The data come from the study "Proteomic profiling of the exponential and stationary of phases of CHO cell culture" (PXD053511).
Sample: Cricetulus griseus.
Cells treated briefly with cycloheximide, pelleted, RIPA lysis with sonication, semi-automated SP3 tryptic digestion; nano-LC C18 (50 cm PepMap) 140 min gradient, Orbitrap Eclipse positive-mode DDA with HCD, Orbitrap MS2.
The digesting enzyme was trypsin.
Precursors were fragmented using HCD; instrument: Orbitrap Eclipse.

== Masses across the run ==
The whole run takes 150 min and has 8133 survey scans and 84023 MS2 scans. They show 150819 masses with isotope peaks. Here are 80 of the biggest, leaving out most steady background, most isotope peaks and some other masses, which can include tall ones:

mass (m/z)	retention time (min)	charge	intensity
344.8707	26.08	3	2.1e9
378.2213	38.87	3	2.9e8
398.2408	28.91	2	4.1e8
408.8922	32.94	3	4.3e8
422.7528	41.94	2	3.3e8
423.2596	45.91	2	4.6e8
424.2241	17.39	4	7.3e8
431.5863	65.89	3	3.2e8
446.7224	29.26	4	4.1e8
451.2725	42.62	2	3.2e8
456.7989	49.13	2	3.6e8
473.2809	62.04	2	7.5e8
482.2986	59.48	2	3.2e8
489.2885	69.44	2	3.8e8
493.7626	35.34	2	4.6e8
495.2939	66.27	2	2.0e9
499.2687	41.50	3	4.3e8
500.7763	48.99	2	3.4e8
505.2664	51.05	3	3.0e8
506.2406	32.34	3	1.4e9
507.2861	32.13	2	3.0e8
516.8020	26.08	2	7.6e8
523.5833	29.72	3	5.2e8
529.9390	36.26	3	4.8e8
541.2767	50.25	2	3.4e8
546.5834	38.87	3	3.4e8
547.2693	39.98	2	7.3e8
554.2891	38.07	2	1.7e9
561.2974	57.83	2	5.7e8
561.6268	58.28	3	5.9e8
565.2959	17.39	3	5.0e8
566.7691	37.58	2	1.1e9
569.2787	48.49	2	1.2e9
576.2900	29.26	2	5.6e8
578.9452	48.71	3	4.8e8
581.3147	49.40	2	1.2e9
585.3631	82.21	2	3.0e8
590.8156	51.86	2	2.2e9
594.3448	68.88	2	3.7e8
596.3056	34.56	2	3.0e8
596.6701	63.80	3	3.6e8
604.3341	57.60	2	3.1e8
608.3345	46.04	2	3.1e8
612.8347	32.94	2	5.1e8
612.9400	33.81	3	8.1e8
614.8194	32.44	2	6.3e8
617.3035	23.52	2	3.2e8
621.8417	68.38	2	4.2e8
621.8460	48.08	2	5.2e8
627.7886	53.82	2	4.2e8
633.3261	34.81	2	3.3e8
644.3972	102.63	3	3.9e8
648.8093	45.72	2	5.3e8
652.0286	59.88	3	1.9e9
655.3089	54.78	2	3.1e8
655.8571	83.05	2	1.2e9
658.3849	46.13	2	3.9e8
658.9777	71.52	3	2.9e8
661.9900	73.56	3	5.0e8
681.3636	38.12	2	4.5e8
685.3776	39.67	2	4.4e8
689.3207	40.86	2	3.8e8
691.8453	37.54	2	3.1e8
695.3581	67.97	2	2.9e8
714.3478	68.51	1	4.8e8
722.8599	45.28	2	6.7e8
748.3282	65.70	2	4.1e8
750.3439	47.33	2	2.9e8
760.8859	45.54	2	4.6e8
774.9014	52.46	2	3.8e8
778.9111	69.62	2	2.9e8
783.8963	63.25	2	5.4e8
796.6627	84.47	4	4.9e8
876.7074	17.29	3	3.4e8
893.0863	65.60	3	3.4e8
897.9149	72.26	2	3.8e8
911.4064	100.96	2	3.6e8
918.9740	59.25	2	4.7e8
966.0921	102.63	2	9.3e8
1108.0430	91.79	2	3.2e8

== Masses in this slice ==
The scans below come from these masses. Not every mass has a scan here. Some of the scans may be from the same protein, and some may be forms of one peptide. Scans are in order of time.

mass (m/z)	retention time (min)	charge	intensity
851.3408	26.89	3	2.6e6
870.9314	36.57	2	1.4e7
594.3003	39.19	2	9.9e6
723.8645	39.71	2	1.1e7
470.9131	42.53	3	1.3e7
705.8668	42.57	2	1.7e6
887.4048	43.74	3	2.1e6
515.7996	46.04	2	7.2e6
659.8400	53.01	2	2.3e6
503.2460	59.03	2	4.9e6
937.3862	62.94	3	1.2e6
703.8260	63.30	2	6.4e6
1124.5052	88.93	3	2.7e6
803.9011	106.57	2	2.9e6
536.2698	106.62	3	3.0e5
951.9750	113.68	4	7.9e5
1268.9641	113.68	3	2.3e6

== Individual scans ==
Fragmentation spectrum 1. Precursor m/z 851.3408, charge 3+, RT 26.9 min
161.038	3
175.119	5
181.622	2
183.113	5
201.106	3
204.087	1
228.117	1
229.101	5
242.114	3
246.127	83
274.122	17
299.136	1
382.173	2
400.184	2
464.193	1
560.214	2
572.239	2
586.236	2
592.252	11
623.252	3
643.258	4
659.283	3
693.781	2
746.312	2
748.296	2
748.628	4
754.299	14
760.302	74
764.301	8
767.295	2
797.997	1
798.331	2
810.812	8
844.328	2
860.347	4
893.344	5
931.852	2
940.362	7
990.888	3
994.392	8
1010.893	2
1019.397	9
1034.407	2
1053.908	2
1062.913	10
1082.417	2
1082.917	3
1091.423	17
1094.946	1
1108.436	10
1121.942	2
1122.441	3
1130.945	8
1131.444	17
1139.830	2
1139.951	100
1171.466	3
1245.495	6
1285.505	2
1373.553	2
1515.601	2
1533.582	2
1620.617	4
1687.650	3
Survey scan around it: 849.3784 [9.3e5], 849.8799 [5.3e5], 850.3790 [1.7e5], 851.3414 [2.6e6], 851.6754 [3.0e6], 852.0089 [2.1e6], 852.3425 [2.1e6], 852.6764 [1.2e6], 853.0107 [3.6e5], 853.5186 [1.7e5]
Assignments:
  175.119 y1
  242.114 int PGS
  246.127 a2
  274.122 b2
  299.136 int PGSG
  400.184 int PGSGT
  464.193 y3
  560.214 int PGSGTC[+57.0215]
  592.252 y4
  623.252 y10 2+
  760.302 y20 3+
  764.301 y6
  767.295 y12 2+
  797.997 y21 3+
  798.331 y21 3+ iso1
  810.812 y13 2+
  860.347 y14 2+
  893.344 y7
  931.852 y15-NH3 2+
  940.362 y15 2+
  990.888 y16 2+
  994.392 y8
  1010.893 y17-NH3 2+
  1019.397 y17 2+
  1053.908 y18-H2O 2+
  1062.913 y18 2+
  1082.417 y19-H2O 2+
  1082.917 y19-NH3 2+
  1091.423 y19 2+
  1108.436 y9
  1130.945 y20-H2O 2+
  1131.444 y20-NH3 2+
  1139.951 y20 2+
  1245.495 y10
  1373.553 y11
  1533.582 y12
  1620.617 y13
Best match: C[+57.0215]LPGSGTC[+57.0215]VSC[+57.0215]QHNTEGDQC[+57.0215]ER (confidence 99%)
From: Laminin subunit alpha-5 (Lama5, G3HGW6)

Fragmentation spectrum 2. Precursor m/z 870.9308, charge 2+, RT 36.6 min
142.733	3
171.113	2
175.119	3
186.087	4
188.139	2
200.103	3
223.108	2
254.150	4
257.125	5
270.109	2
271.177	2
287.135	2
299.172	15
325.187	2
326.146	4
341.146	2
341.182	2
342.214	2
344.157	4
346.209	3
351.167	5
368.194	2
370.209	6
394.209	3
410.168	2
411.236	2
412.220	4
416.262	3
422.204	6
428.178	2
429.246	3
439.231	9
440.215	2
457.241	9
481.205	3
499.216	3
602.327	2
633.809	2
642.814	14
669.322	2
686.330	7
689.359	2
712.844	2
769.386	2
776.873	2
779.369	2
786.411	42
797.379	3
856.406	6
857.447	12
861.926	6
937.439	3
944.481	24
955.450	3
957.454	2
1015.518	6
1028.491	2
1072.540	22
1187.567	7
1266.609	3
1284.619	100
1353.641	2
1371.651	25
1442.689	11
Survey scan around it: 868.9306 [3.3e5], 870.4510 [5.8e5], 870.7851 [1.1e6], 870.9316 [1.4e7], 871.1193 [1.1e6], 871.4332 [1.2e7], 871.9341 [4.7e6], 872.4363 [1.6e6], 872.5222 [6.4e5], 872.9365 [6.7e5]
Assignments:
  171.113 b2
  175.119 y1
  186.087 int GQ
  200.103 int QA
  257.125 int GQA
  270.109 int PDG
  271.177 a3
  287.135 int QAS
  299.172 b3
  341.146 int PDGA
  342.214 a4
  344.157 int GQAS
  370.209 b4
  416.262 y3
  428.178 int PDGAS
  429.246 a5
  439.231 b5-H2O
  440.215 b5-NH3
  457.241 b5
  499.216 int PSGEQ
  602.327 y5
  633.809 y13-H2O 2+
  642.814 y13 2+
  669.322 b7
  686.330 y14 2+
  689.359 y6
  712.844 y15-H2O 2+
  769.386 y7-NH3
  776.873 y16-H2O 2+
  779.369 b9-H2O
  786.411 y7
  797.379 b9
  857.447 y8
  861.926 precursor-H2O 2+
  937.439 b11-H2O
  944.481 y9
  955.450 b11
  1015.518 y10
  1072.540 y11
  1187.567 y12
  1266.609 y13-H2O
  1284.619 y13
  1353.641 y14-H2O
  1371.651 y14
  1442.689 y15
Best match: IGQASPDGASAPSGEQLR (confidence 99%)
From: Laminin subunit alpha-5 (Lama5, G3HGW6)

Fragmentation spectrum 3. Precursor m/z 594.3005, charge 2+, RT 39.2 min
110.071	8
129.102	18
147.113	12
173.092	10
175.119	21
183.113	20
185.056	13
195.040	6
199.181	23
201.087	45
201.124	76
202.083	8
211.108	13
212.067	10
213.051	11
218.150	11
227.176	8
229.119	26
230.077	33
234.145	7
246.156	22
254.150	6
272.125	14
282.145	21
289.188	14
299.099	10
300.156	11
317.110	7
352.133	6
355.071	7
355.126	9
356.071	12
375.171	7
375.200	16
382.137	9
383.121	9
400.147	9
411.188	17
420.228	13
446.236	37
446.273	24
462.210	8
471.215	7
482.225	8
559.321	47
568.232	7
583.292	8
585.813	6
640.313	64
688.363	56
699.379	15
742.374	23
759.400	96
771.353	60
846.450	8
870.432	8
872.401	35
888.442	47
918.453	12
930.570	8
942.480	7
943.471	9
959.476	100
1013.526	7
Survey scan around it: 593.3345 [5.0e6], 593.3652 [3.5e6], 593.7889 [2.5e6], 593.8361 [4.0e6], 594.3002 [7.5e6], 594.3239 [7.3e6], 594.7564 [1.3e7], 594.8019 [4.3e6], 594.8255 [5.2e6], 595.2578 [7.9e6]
Assignments:
  173.092 int AE-CO
  175.119 y1
  201.087 int AE
  201.124 a2
  211.108 b2-H2O
  229.119 b2
  246.156 y2
  272.125 int AEA
  282.145 b3-H2O
  300.156 b3
  375.200 y3
  411.188 b4-H2O
  446.236 y4
  482.225 b5-H2O
  559.321 y5
  688.363 y6
  759.400 y7
  870.432 y8-H2O
  888.442 y8
  959.476 y9
Best match: EVAEAELAEAR (confidence 99%)
From: Laminin subunit alpha-5 (Lama5, G3HGW6)
Probable co-eluting peptide: DNSTMGYMAAK (2+, m/z 594.76): y1 147.113, y2 218.150, b2 230.077, y3 289.188, b3 317.110, y4 420.228, y5 583.292, y6 640.313, y7 771.353, y8 872.401

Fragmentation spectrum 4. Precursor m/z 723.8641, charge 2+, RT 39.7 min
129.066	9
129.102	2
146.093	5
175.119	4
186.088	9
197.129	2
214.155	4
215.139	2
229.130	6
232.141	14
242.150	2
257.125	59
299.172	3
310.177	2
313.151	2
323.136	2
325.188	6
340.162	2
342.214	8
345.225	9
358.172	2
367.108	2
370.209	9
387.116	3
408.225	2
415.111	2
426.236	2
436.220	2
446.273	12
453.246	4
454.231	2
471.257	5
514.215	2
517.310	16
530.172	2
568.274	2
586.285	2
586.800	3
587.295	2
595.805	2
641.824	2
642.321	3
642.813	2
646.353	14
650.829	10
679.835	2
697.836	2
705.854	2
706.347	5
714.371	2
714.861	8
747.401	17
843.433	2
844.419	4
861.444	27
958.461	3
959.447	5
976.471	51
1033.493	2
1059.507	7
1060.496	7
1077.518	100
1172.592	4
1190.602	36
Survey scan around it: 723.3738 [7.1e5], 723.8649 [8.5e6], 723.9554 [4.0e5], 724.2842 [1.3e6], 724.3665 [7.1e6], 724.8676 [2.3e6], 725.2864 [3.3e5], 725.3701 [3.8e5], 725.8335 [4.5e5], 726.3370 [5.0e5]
Assignments:
  129.066 b2
  175.119 y1
  186.088 int GQ
  197.129 int LT-H2O
  214.155 int QL-CO
  215.139 int LT
  229.130 a3
  232.141 y2
  242.150 int QL
  257.125 b3
  299.172 int GQL
  342.214 a4
  345.225 y3
  370.209 b4
  446.273 y4
  453.246 b5-H2O
  454.231 b5-NH3
  471.257 b5
  517.310 y5
  568.274 b6-H2O
  586.285 b6
  586.800 y11-H2O 2+
  587.295 y11-NH3 2+
  595.805 y11 2+
  646.353 y6
  650.829 y12-H2O 2+
  679.835 y13-NH3 2+
  714.861 precursor-H2O 2+
  747.401 y7
  843.433 y8-H2O
  844.419 y8-NH3
  861.444 y8
  958.461 y9-H2O
  959.447 y9-NH3
  976.471 y9
  1059.507 y10-H2O
  1060.496 y10-NH3
  1077.518 y10
  1172.592 y11-H2O
  1190.602 y11
Best match: AGQLTDNTEATLGR (confidence 99%)
From: Laminin subunit alpha-5 (Lama5, G3HGW6)

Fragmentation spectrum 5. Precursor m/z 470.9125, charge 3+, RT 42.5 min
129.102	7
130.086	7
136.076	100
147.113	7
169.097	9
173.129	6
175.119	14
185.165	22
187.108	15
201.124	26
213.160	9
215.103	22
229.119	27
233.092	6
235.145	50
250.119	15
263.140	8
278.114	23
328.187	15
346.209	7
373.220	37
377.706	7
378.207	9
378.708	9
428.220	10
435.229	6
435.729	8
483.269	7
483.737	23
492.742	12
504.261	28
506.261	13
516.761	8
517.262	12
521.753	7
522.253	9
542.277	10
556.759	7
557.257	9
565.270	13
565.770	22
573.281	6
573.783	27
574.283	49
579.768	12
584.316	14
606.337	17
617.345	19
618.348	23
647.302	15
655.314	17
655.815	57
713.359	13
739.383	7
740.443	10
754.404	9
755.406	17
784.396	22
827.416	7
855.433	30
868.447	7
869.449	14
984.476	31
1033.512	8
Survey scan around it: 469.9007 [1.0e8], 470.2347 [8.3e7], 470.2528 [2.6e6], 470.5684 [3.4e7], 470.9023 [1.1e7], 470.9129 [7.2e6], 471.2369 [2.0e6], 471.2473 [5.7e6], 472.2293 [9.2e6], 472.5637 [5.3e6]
Assignments:
  129.102 y1-H2O
  130.086 y1-NH3
  147.113 y1
  187.108 a2
  215.103 b2
  328.187 b3
  346.209 y3
  428.220 y8 2+
  483.269 y4
  483.737 y9-H2O 2+
  492.742 y9 2+
  542.277 y10 2+
  584.316 y5
  713.359 y6
  784.396 y7
  827.416 b8
  855.433 y8
  984.476 y9
Best match: VDLVEAAETHAQK (confidence 99%)
From: Laminin subunit alpha-5 (Lama5, G3HGW6)

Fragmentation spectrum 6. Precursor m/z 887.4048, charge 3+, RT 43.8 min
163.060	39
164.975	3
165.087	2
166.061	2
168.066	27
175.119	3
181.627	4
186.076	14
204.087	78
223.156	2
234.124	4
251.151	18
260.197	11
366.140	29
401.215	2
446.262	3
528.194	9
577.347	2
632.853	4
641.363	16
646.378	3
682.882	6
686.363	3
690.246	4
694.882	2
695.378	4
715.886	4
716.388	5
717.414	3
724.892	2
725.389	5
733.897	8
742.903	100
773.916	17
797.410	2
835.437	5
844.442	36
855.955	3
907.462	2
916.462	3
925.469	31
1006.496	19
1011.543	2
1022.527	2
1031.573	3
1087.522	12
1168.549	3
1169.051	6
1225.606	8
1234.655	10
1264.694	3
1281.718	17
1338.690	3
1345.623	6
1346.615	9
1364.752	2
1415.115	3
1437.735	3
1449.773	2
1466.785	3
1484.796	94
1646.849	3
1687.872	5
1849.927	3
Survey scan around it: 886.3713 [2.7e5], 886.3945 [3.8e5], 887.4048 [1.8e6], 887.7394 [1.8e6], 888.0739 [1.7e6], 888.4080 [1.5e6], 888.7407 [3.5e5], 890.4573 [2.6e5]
Assignments:
  168.066 HexNAc-2H2O oxonium
  186.076 HexNAc-H2O oxonium
  204.087 HexNAc oxonium
  223.156 a2
  251.151 b2
  260.197 y2
  366.140 HexHexNAc oxonium
  446.262 y4
  528.194 Hex2HexNAc oxonium
  641.363 Y0 2+
  646.378 y6
  717.414 y7
  742.903 Y1 2+
  844.442 Y2 2+
  925.469 Y3 2+
  1006.496 Y4 2+
  1022.527 b10
  1031.573 y10
  1087.522 Y5 2+
  1281.718 Y0
  1484.796 Y1
  1687.872 Y2
  1849.927 Y3
Best match: LHSLN[+1378.4757]ASIADLK (confidence 90%)
From: Laminin subunit alpha-5 (Lama5, G3HGW6)

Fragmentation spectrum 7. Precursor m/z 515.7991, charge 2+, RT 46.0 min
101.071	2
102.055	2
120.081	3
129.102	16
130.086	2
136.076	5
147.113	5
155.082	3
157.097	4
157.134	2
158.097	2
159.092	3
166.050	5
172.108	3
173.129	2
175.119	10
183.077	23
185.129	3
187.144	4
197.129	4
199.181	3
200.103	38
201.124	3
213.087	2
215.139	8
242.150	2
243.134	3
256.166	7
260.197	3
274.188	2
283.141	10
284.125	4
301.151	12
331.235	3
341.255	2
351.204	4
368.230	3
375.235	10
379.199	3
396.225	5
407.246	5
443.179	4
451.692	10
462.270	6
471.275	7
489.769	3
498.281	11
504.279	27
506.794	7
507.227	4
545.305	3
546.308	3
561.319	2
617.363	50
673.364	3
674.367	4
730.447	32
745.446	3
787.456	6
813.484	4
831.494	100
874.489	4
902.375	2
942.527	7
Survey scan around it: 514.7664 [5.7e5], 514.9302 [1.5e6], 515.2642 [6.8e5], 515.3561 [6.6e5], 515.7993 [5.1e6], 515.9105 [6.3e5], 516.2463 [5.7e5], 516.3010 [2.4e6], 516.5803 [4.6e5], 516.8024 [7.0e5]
Assignments:
  101.071 imm Q
  102.055 imm E
  172.108 a2
  173.129 int TV-CO
  175.119 y1
  183.077 b2-NH3
  187.144 int TL-CO
  197.129 int TL-H2O
  200.103 b2
  201.124 int TV
  215.139 int TL
  243.134 int LE
  274.188 y2
  283.141 b3-H2O
  284.125 b3-NH3
  301.151 b3
  375.235 y3
  396.225 b4-H2O
  407.246 y7-H2O 2+
  471.275 y8-H2O 2+
  504.279 y4
  506.794 precursor-H2O 2+
  617.363 y5
  730.447 y6
  813.484 y7-H2O
  831.494 y7
  942.527 y8-NH3
Best match: AQTLLETVR (confidence 99%)
From: Laminin subunit alpha-5 (Lama5, G3HGW6)

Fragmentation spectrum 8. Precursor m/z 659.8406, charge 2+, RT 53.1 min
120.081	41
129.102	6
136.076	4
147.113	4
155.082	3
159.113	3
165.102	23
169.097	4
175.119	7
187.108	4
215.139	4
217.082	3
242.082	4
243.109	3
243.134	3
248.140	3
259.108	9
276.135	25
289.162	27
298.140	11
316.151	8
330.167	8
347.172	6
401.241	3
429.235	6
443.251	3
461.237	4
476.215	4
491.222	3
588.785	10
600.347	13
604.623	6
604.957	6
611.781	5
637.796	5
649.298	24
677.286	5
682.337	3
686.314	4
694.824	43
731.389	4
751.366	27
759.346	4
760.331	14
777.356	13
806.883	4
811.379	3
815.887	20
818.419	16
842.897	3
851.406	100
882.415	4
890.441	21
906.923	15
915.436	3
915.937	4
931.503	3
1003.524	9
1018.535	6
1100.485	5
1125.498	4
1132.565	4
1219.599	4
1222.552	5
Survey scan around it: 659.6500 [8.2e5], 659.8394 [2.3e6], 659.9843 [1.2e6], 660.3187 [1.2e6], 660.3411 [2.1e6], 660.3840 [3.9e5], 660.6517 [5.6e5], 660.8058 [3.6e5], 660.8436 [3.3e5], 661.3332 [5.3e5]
Assignments:
  129.102 y1-H2O
  147.113 y1
  159.113 a2
  169.097 b2-H2O
  187.108 b2
  298.140 b3-H2O
  316.151 b3
  330.167 int SEL
  401.241 a4
  429.235 b4
  443.251 int SELL
  461.237 y4
  649.298 y6
  759.346 y7-H2O
  760.331 y7-NH3
  777.356 y7
  890.441 y8
  1003.524 y9
  1132.565 y10
  1219.599 y11
Best match: VSELLQGMDQAK (confidence 99%)
From: Laminin subunit alpha-5 (Lama5, G3HGW6)
Probable co-eluting peptide: FQAEIPDRLTEGESDNR (3+, m/z 659.65): y1 175.119, b2 276.135, y2 289.162, b3 347.172, b4 476.215, y4 491.222, y6 677.286

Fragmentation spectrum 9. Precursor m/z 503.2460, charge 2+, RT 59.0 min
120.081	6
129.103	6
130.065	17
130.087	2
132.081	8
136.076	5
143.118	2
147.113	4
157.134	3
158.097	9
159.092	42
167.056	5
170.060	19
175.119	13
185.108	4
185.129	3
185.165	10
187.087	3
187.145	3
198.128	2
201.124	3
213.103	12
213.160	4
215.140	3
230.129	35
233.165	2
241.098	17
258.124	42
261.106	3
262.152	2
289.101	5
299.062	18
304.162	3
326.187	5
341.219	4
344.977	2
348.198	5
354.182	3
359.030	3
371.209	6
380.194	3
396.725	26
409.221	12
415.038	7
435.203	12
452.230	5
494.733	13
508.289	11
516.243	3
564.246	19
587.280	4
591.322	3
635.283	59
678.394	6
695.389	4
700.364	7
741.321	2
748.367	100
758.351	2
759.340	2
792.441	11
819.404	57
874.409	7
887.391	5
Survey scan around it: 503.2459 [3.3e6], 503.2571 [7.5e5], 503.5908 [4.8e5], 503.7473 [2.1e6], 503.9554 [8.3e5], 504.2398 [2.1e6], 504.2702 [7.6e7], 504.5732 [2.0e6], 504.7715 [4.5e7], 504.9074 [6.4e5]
Assignments:
  157.134 int AL-CO
  159.092 imm W
  175.119 y1
  185.129 int AL
  230.129 a2
  258.124 b2
  304.162 y2
  371.209 b3
  435.203 y3
  494.733 precursor-NH3 2+
  564.246 y4
  635.283 y5
  748.367 y6
  819.404 y7
Best match: WALAEMER (confidence 99%)
From: Laminin subunit alpha-5 (Lama5, G3HGW6)

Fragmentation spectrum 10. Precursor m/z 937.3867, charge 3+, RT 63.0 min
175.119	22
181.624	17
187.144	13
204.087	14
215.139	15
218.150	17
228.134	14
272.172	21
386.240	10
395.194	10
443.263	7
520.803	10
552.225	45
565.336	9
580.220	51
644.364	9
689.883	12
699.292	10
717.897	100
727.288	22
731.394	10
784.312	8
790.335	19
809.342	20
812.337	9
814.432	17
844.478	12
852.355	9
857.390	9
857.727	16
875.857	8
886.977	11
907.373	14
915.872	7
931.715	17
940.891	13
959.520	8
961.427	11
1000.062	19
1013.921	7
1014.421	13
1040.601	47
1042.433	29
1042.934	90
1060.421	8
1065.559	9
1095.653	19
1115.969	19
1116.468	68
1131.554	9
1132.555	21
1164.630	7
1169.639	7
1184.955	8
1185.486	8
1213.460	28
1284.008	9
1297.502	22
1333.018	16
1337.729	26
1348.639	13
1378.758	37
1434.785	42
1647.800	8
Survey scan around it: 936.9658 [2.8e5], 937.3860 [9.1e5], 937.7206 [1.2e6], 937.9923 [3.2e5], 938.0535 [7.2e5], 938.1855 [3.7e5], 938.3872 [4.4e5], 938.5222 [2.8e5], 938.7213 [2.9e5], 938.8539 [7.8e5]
Assignments:
  218.150 y2
  386.240 y4
  443.263 y5
  552.225 a5
  580.220 b5
  699.292 a6
  727.288 b6
  784.312 b7
  931.715 precursor-NH3 3+
  961.427 y9
  1013.921 y17 2+
  1014.421 y17 2+ iso1
  1042.433 y18 2+
  1060.421 b9
  1115.969 y19 2+
Best match: C[+39.9949]LEGHFGFEQC[+57.0215]QGC[+57.0215]RPC[+57.0215]TC[+57.0215]GPAAK (confidence 35%)
From: Laminin subunit alpha-5 (Lama5, G3HGW6), if the peptide is right

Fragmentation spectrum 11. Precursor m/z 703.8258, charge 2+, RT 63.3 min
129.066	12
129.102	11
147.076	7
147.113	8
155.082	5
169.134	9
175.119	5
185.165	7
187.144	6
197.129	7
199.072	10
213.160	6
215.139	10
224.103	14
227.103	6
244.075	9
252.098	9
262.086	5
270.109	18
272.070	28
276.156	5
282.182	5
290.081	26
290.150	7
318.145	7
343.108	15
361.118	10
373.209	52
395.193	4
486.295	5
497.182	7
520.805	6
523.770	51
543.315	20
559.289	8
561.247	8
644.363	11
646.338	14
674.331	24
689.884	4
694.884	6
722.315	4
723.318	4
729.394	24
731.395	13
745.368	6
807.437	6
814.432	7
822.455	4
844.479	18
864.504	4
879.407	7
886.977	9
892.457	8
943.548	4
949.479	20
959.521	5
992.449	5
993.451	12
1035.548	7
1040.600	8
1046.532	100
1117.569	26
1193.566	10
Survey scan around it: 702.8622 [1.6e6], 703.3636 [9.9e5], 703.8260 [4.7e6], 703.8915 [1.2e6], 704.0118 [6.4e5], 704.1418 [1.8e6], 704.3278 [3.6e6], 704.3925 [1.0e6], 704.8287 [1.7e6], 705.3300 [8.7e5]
Assignments:
  129.102 y1-H2O
  147.113 y1
  155.082 int PG
  227.103 int PE
  262.086 a2
  272.070 b2-H2O
  276.156 y2
  290.081 b2
  318.145 int PGY
  343.108 b3-H2O
  361.118 b3
  373.209 y3
  486.295 y4
  497.182 b5-H2O
  523.770 y9 2+
  543.315 y5
  559.289 y10 2+
  561.247 int PGYWG
  674.331 int PGYWGL
  729.394 y6
  892.457 y7
  949.479 y8
  1046.532 y9
  1117.569 y10
Best match: EC[+57.0215]APGYWGLPEK (confidence 99%)
From: Laminin subunit alpha-5 (Lama5, G3HGW6)
Probable co-eluting peptide: TLVNKEEPPKELPPAEPVLSPLEGTK (4+, m/z 703.89): b2 215.139, y6 644.363, y7 731.395, b7 814.432, y8 844.479, y9 943.548, y10 1040.600

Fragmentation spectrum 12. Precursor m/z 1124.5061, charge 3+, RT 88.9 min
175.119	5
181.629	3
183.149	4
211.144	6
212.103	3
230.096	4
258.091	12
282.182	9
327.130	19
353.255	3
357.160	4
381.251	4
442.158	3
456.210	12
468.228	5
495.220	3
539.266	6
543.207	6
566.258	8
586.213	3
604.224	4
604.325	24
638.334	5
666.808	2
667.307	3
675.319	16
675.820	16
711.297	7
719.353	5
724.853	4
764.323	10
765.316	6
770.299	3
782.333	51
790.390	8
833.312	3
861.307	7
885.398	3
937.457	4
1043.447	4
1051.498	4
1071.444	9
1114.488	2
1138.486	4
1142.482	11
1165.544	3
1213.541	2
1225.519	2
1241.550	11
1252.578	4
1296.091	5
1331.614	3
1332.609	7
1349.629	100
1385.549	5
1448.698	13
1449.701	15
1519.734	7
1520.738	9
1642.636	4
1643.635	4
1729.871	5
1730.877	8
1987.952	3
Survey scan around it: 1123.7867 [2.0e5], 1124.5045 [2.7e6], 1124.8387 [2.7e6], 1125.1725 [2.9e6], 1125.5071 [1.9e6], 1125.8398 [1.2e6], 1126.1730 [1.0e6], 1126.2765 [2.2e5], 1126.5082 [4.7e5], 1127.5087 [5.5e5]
Assignments:
  175.119 y1
  183.149 int PL-CO
  211.144 int PL
  212.103 int PN
  230.096 int PC[+57.0215]-CO
  258.091 int PC[+57.0215]
  282.182 int PLA
  327.130 int DPN
  357.160 int PC[+57.0215]V
  381.251 int PLAV
  442.158 int DPND
  468.228 int PC[+57.0215]PL
  495.220 int PNDPA
  539.266 int PC[+57.0215]PLA
  543.207 b5
  566.258 int PNDPAA
  604.224 int PC[+57.0215]VSC[+57.0215]
  604.325 y5
  638.334 int PC[+57.0215]PLAV
  666.808 y12-NH3 2+
  667.307 y12-NH3 2+ iso1
  675.319 y12 2+
  675.820 y12 2+ iso1
  711.297 b7
  719.353 y6
  724.853 y13 2+
  764.323 b8-H2O
  782.333 b8
  790.390 y7
  937.457 y8
  1051.498 y9
  1138.486 b11
  1165.544 y10
  1225.519 b12
  1252.578 y11
  1331.614 y12-H2O
  1332.609 y12-NH3
  1349.629 y12
  1385.549 b13
  1448.698 y13
  1449.701 y13 iso1
  1519.734 y14
  1520.738 y14 iso1
  1642.636 b15
  1643.635 b15 iso1
  1729.871 y16
  1730.877 y16 iso1
Best match: TDPNDPAAPC[+57.0215]VSC[+57.0215]PC[+57.0215]PLAVPSNNFADGC[+57.0215]VLR (confidence 99%)
From: Laminin subunit alpha-5 (Lama5, G3HGW6)

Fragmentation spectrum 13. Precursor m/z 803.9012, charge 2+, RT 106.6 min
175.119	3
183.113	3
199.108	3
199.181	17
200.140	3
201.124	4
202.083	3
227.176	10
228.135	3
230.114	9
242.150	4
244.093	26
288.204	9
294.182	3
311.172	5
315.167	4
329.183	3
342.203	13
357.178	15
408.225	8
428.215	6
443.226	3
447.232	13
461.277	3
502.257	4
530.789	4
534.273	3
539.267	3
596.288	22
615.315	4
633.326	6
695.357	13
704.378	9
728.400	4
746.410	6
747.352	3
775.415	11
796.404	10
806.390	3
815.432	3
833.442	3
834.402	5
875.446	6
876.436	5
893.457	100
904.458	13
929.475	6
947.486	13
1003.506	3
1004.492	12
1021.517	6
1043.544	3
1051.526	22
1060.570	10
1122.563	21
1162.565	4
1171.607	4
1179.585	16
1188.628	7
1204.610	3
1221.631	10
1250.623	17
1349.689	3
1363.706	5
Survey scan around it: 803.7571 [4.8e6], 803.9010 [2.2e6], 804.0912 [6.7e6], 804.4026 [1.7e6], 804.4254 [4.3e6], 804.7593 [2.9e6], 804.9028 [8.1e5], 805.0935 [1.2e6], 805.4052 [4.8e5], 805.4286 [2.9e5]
Assignments:
  175.119 y1
  242.150 int AGL
  244.093 b2
  288.204 y2
  329.183 a3
  357.178 b3
  428.215 b4
  534.273 y4
  704.378 y6
  775.415 y7
  904.458 y8
  1051.526 y9
  1162.565 y10-NH3
  1179.585 y10
  1250.623 y11
  1363.706 y12
Best match: DQLAQFEAGLMDLR (confidence 99%)
From: Laminin subunit alpha-5 (Lama5, G3HGW6)
Probable co-eluting peptide: LLDFGSLSNLQVTQPTVGMNFK (3+, m/z 803.76): b2 227.176, y2 294.182, b3 342.203, y3 408.225, y4 539.267, y5 596.288, b6 633.326, y6 695.357, b7 746.410, y7 796.404, b8 833.442, y8 893.457, b9 947.486, y9 1021.517, b10 1060.570, y10 1122.563, b11 1188.628, y11 1221.631, y12 1349.689

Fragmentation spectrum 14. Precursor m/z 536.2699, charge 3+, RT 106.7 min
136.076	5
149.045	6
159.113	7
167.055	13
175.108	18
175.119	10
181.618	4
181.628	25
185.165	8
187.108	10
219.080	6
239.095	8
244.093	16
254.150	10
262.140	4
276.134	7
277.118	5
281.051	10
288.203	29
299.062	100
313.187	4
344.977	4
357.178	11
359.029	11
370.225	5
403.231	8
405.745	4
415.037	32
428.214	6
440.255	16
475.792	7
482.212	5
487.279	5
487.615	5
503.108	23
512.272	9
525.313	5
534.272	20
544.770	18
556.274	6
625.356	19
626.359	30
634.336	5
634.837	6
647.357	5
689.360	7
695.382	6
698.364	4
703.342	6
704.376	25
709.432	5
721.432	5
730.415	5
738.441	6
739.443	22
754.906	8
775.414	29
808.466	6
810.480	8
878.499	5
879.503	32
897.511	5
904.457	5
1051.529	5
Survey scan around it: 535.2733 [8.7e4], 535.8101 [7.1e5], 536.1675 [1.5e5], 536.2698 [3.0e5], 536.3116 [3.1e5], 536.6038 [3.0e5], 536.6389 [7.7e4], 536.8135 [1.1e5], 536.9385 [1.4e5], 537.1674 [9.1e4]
The same neutral mass as scan 13, at another charge and at about the same time. Recurring here: that scan's b4, y1, y2, y4, y6, y7, y8 and y9.
Assignments:
  175.119 y1
  244.093 b2
  288.203 y2
  313.187 int QLA
  357.178 b3
  403.231 y3
  428.214 b4
  534.272 y4
  556.274 b5
  647.357 y5
  703.342 b6
  704.376 y6
  775.414 y7
  904.457 y8
  1051.529 y9
Best match: DQLAQFEAGLMDLR (confidence 99%)
From: Laminin subunit alpha-5 (Lama5, G3HGW6)
Probable co-eluting peptide: TPVDVILASVG (2+, m/z 535.81): y2 175.108, y3 262.140, b5 512.272, b6 625.356, b7 738.441

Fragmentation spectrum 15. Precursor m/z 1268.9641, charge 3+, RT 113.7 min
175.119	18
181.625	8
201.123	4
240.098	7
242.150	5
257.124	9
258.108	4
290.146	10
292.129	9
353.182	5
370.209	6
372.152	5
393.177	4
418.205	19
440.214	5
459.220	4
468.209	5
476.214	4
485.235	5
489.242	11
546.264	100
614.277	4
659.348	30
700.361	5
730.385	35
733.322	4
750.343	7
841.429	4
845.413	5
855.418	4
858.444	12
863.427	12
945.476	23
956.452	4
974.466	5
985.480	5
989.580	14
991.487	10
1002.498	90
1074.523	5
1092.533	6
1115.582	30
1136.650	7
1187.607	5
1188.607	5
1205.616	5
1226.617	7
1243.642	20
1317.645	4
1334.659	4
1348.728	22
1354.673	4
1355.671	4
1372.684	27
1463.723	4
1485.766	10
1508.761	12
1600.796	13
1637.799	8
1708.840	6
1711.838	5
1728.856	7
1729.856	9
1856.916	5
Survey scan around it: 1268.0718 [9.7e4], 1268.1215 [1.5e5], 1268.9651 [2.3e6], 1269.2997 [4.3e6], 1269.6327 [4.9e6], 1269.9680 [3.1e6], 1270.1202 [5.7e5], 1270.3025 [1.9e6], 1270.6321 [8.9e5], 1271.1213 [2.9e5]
Assignments:
  175.119 y1
  201.123 int SL
  240.098 int EQ-H2O
  242.150 int QL
  257.124 int QQ
  258.108 int EQ
  290.146 y2
  292.129 b2
  370.209 int QQL
  372.152 int QQD
  393.177 b3
  418.205 y3
  459.220 int QTTQ
  476.214 b4-H2O
  485.235 int LQQD
  489.242 y4
  546.264 y5
  659.348 y6
  730.385 y7
  733.322 b6-NH3
  750.343 b6
  845.413 b7-H2O
  858.444 y8
  863.427 b7
  945.476 y9
  974.466 b8-NH3
  985.480 y10-NH3
  991.487 b8
  1002.498 y10
  1074.523 b9-H2O
  1092.533 b9
  1115.582 y11
  1187.607 b10-H2O
  1188.607 b10-H2O iso1
  1205.616 b10
  1226.617 y12-NH3
  1243.642 y12
  1317.645 b11-NH3
  1334.659 b11
  1354.673 y13-H2O
  1355.671 y13-H2O iso1
  1372.684 y13
  1485.766 y14
  1600.796 y15
  1711.838 y16-NH3
  1728.856 y16
  1729.856 y16 iso1
  1856.916 y17
Best match: YQTTQQLQTLEQQSASLQQDIEQLGSQAIGAQDR (confidence 99%)
From: Laminin subunit alpha-5 (Lama5, G3HGW6)

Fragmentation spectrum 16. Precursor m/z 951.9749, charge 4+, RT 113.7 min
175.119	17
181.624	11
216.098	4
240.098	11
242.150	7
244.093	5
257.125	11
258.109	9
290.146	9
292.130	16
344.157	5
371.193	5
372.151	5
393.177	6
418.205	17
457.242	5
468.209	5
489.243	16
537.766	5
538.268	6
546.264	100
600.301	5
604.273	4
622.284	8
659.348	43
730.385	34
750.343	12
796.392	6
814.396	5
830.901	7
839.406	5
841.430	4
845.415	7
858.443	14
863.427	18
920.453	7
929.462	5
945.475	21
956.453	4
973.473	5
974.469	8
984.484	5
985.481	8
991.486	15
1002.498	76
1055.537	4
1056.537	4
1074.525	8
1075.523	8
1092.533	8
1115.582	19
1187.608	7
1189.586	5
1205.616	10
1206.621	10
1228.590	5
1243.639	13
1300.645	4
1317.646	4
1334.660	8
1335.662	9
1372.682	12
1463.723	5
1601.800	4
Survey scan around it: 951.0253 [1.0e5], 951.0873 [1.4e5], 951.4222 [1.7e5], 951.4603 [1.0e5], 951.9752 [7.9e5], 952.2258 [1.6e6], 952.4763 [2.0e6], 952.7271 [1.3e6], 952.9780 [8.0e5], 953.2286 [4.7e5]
The same neutral mass as scan 15, in a different charge state and at about the same time. The peaks in common include that scan's y6, y7, y8, y9, y10, y11, y12 and y13.
Assignments:
  175.119 y1
  216.098 int QS
  240.098 int EQ-H2O
  242.150 int QL
  244.093 int QD
  257.125 int QQ
  258.109 int EQ
  290.146 y2
  292.130 b2
  344.157 int QQS
  371.193 int LEQ
  372.151 int QQD
  393.177 b3
  418.205 y3
  457.242 int SLQQ
  489.243 y4
  546.264 y5
  604.273 b5-H2O
  622.284 b5
  659.348 y6
  730.385 y7
  750.343 b6
  845.415 b7-H2O
  858.443 y8
  863.427 b7
  920.453 y17-NH3 2+
  945.475 y9
  973.473 b8-H2O
  984.484 y10-H2O
  991.486 b8
  1002.498 y10
  1055.537 y20-H2O 2+
  1074.525 b9-H2O
  1075.523 b9-H2O iso1
  1092.533 b9
  1115.582 y11
  1187.608 b10-H2O
  1205.616 b10
  1206.621 b10 iso1
  1243.639 y12
  1317.646 b11-NH3
  1334.660 b11
  1335.662 b11 iso1
  1372.682 y13
Best match: YQTTQQLQTLEQQSASLQQDIEQLGSQAIGAQDR (confidence 99%)
From: Laminin subunit alpha-5 (Lama5, G3HGW6)

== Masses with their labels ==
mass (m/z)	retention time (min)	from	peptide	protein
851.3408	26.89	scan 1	C[+57.0215]LPGSGTC[+57.0215]VSC[+57.0215]QHNTEGDQC[+57.0215]ER	Lama5
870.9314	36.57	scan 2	IGQASPDGASAPSGEQLR	Lama5
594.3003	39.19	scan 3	EVAEAELAEAR	Lama5
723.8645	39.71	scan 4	AGQLTDNTEATLGR	Lama5
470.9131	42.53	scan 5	VDLVEAAETHAQK	Lama5
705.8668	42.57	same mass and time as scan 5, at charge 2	VDLVEAAETHAQK	Lama5
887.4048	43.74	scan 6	LHSLN[+1378.4757]ASIADLK	Lama5
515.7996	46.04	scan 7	AQTLLETVR	Lama5
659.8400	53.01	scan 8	VSELLQGMDQAK	Lama5
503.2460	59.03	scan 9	WALAEMER	Lama5
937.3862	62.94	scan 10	C[+39.9949]LEGHFGFEQC[+57.0215]QGC[+57.0215]RPC[+57.0215]TC[+57.0215]GPAAK (only a guess)	Lama5, if the peptide is right
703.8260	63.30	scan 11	EC[+57.0215]APGYWGLPEK	Lama5
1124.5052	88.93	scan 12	TDPNDPAAPC[+57.0215]VSC[+57.0215]PC[+57.0215]PLAVPSNNFADGC[+57.0215]VLR	Lama5
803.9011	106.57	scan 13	DQLAQFEAGLMDLR	Lama5
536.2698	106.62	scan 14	DQLAQFEAGLMDLR	Lama5
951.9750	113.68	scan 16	YQTTQQLQTLEQQSASLQQDIEQLGSQAIGAQDR	Lama5
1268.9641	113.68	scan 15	YQTTQQLQTLEQQSASLQQDIEQLGSQAIGAQDR	Lama5

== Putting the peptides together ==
- Scans 1, 2, 3, 4, 5, 6, 7, 8, 9, 11, 12, 13, 14, 15 and 16: 13 peptides of Laminin subunit alpha-5 (Lama5, G3HGW6). These scans cover residues 1874-1895, 1903-1933, 2103-2114, 2207-2218, 2229-2285, 2298-2323, 2338-2348, 2374-2387, 2442-2453 and 2484-2496 of its 3735 residues. Scan 10 may belong here too.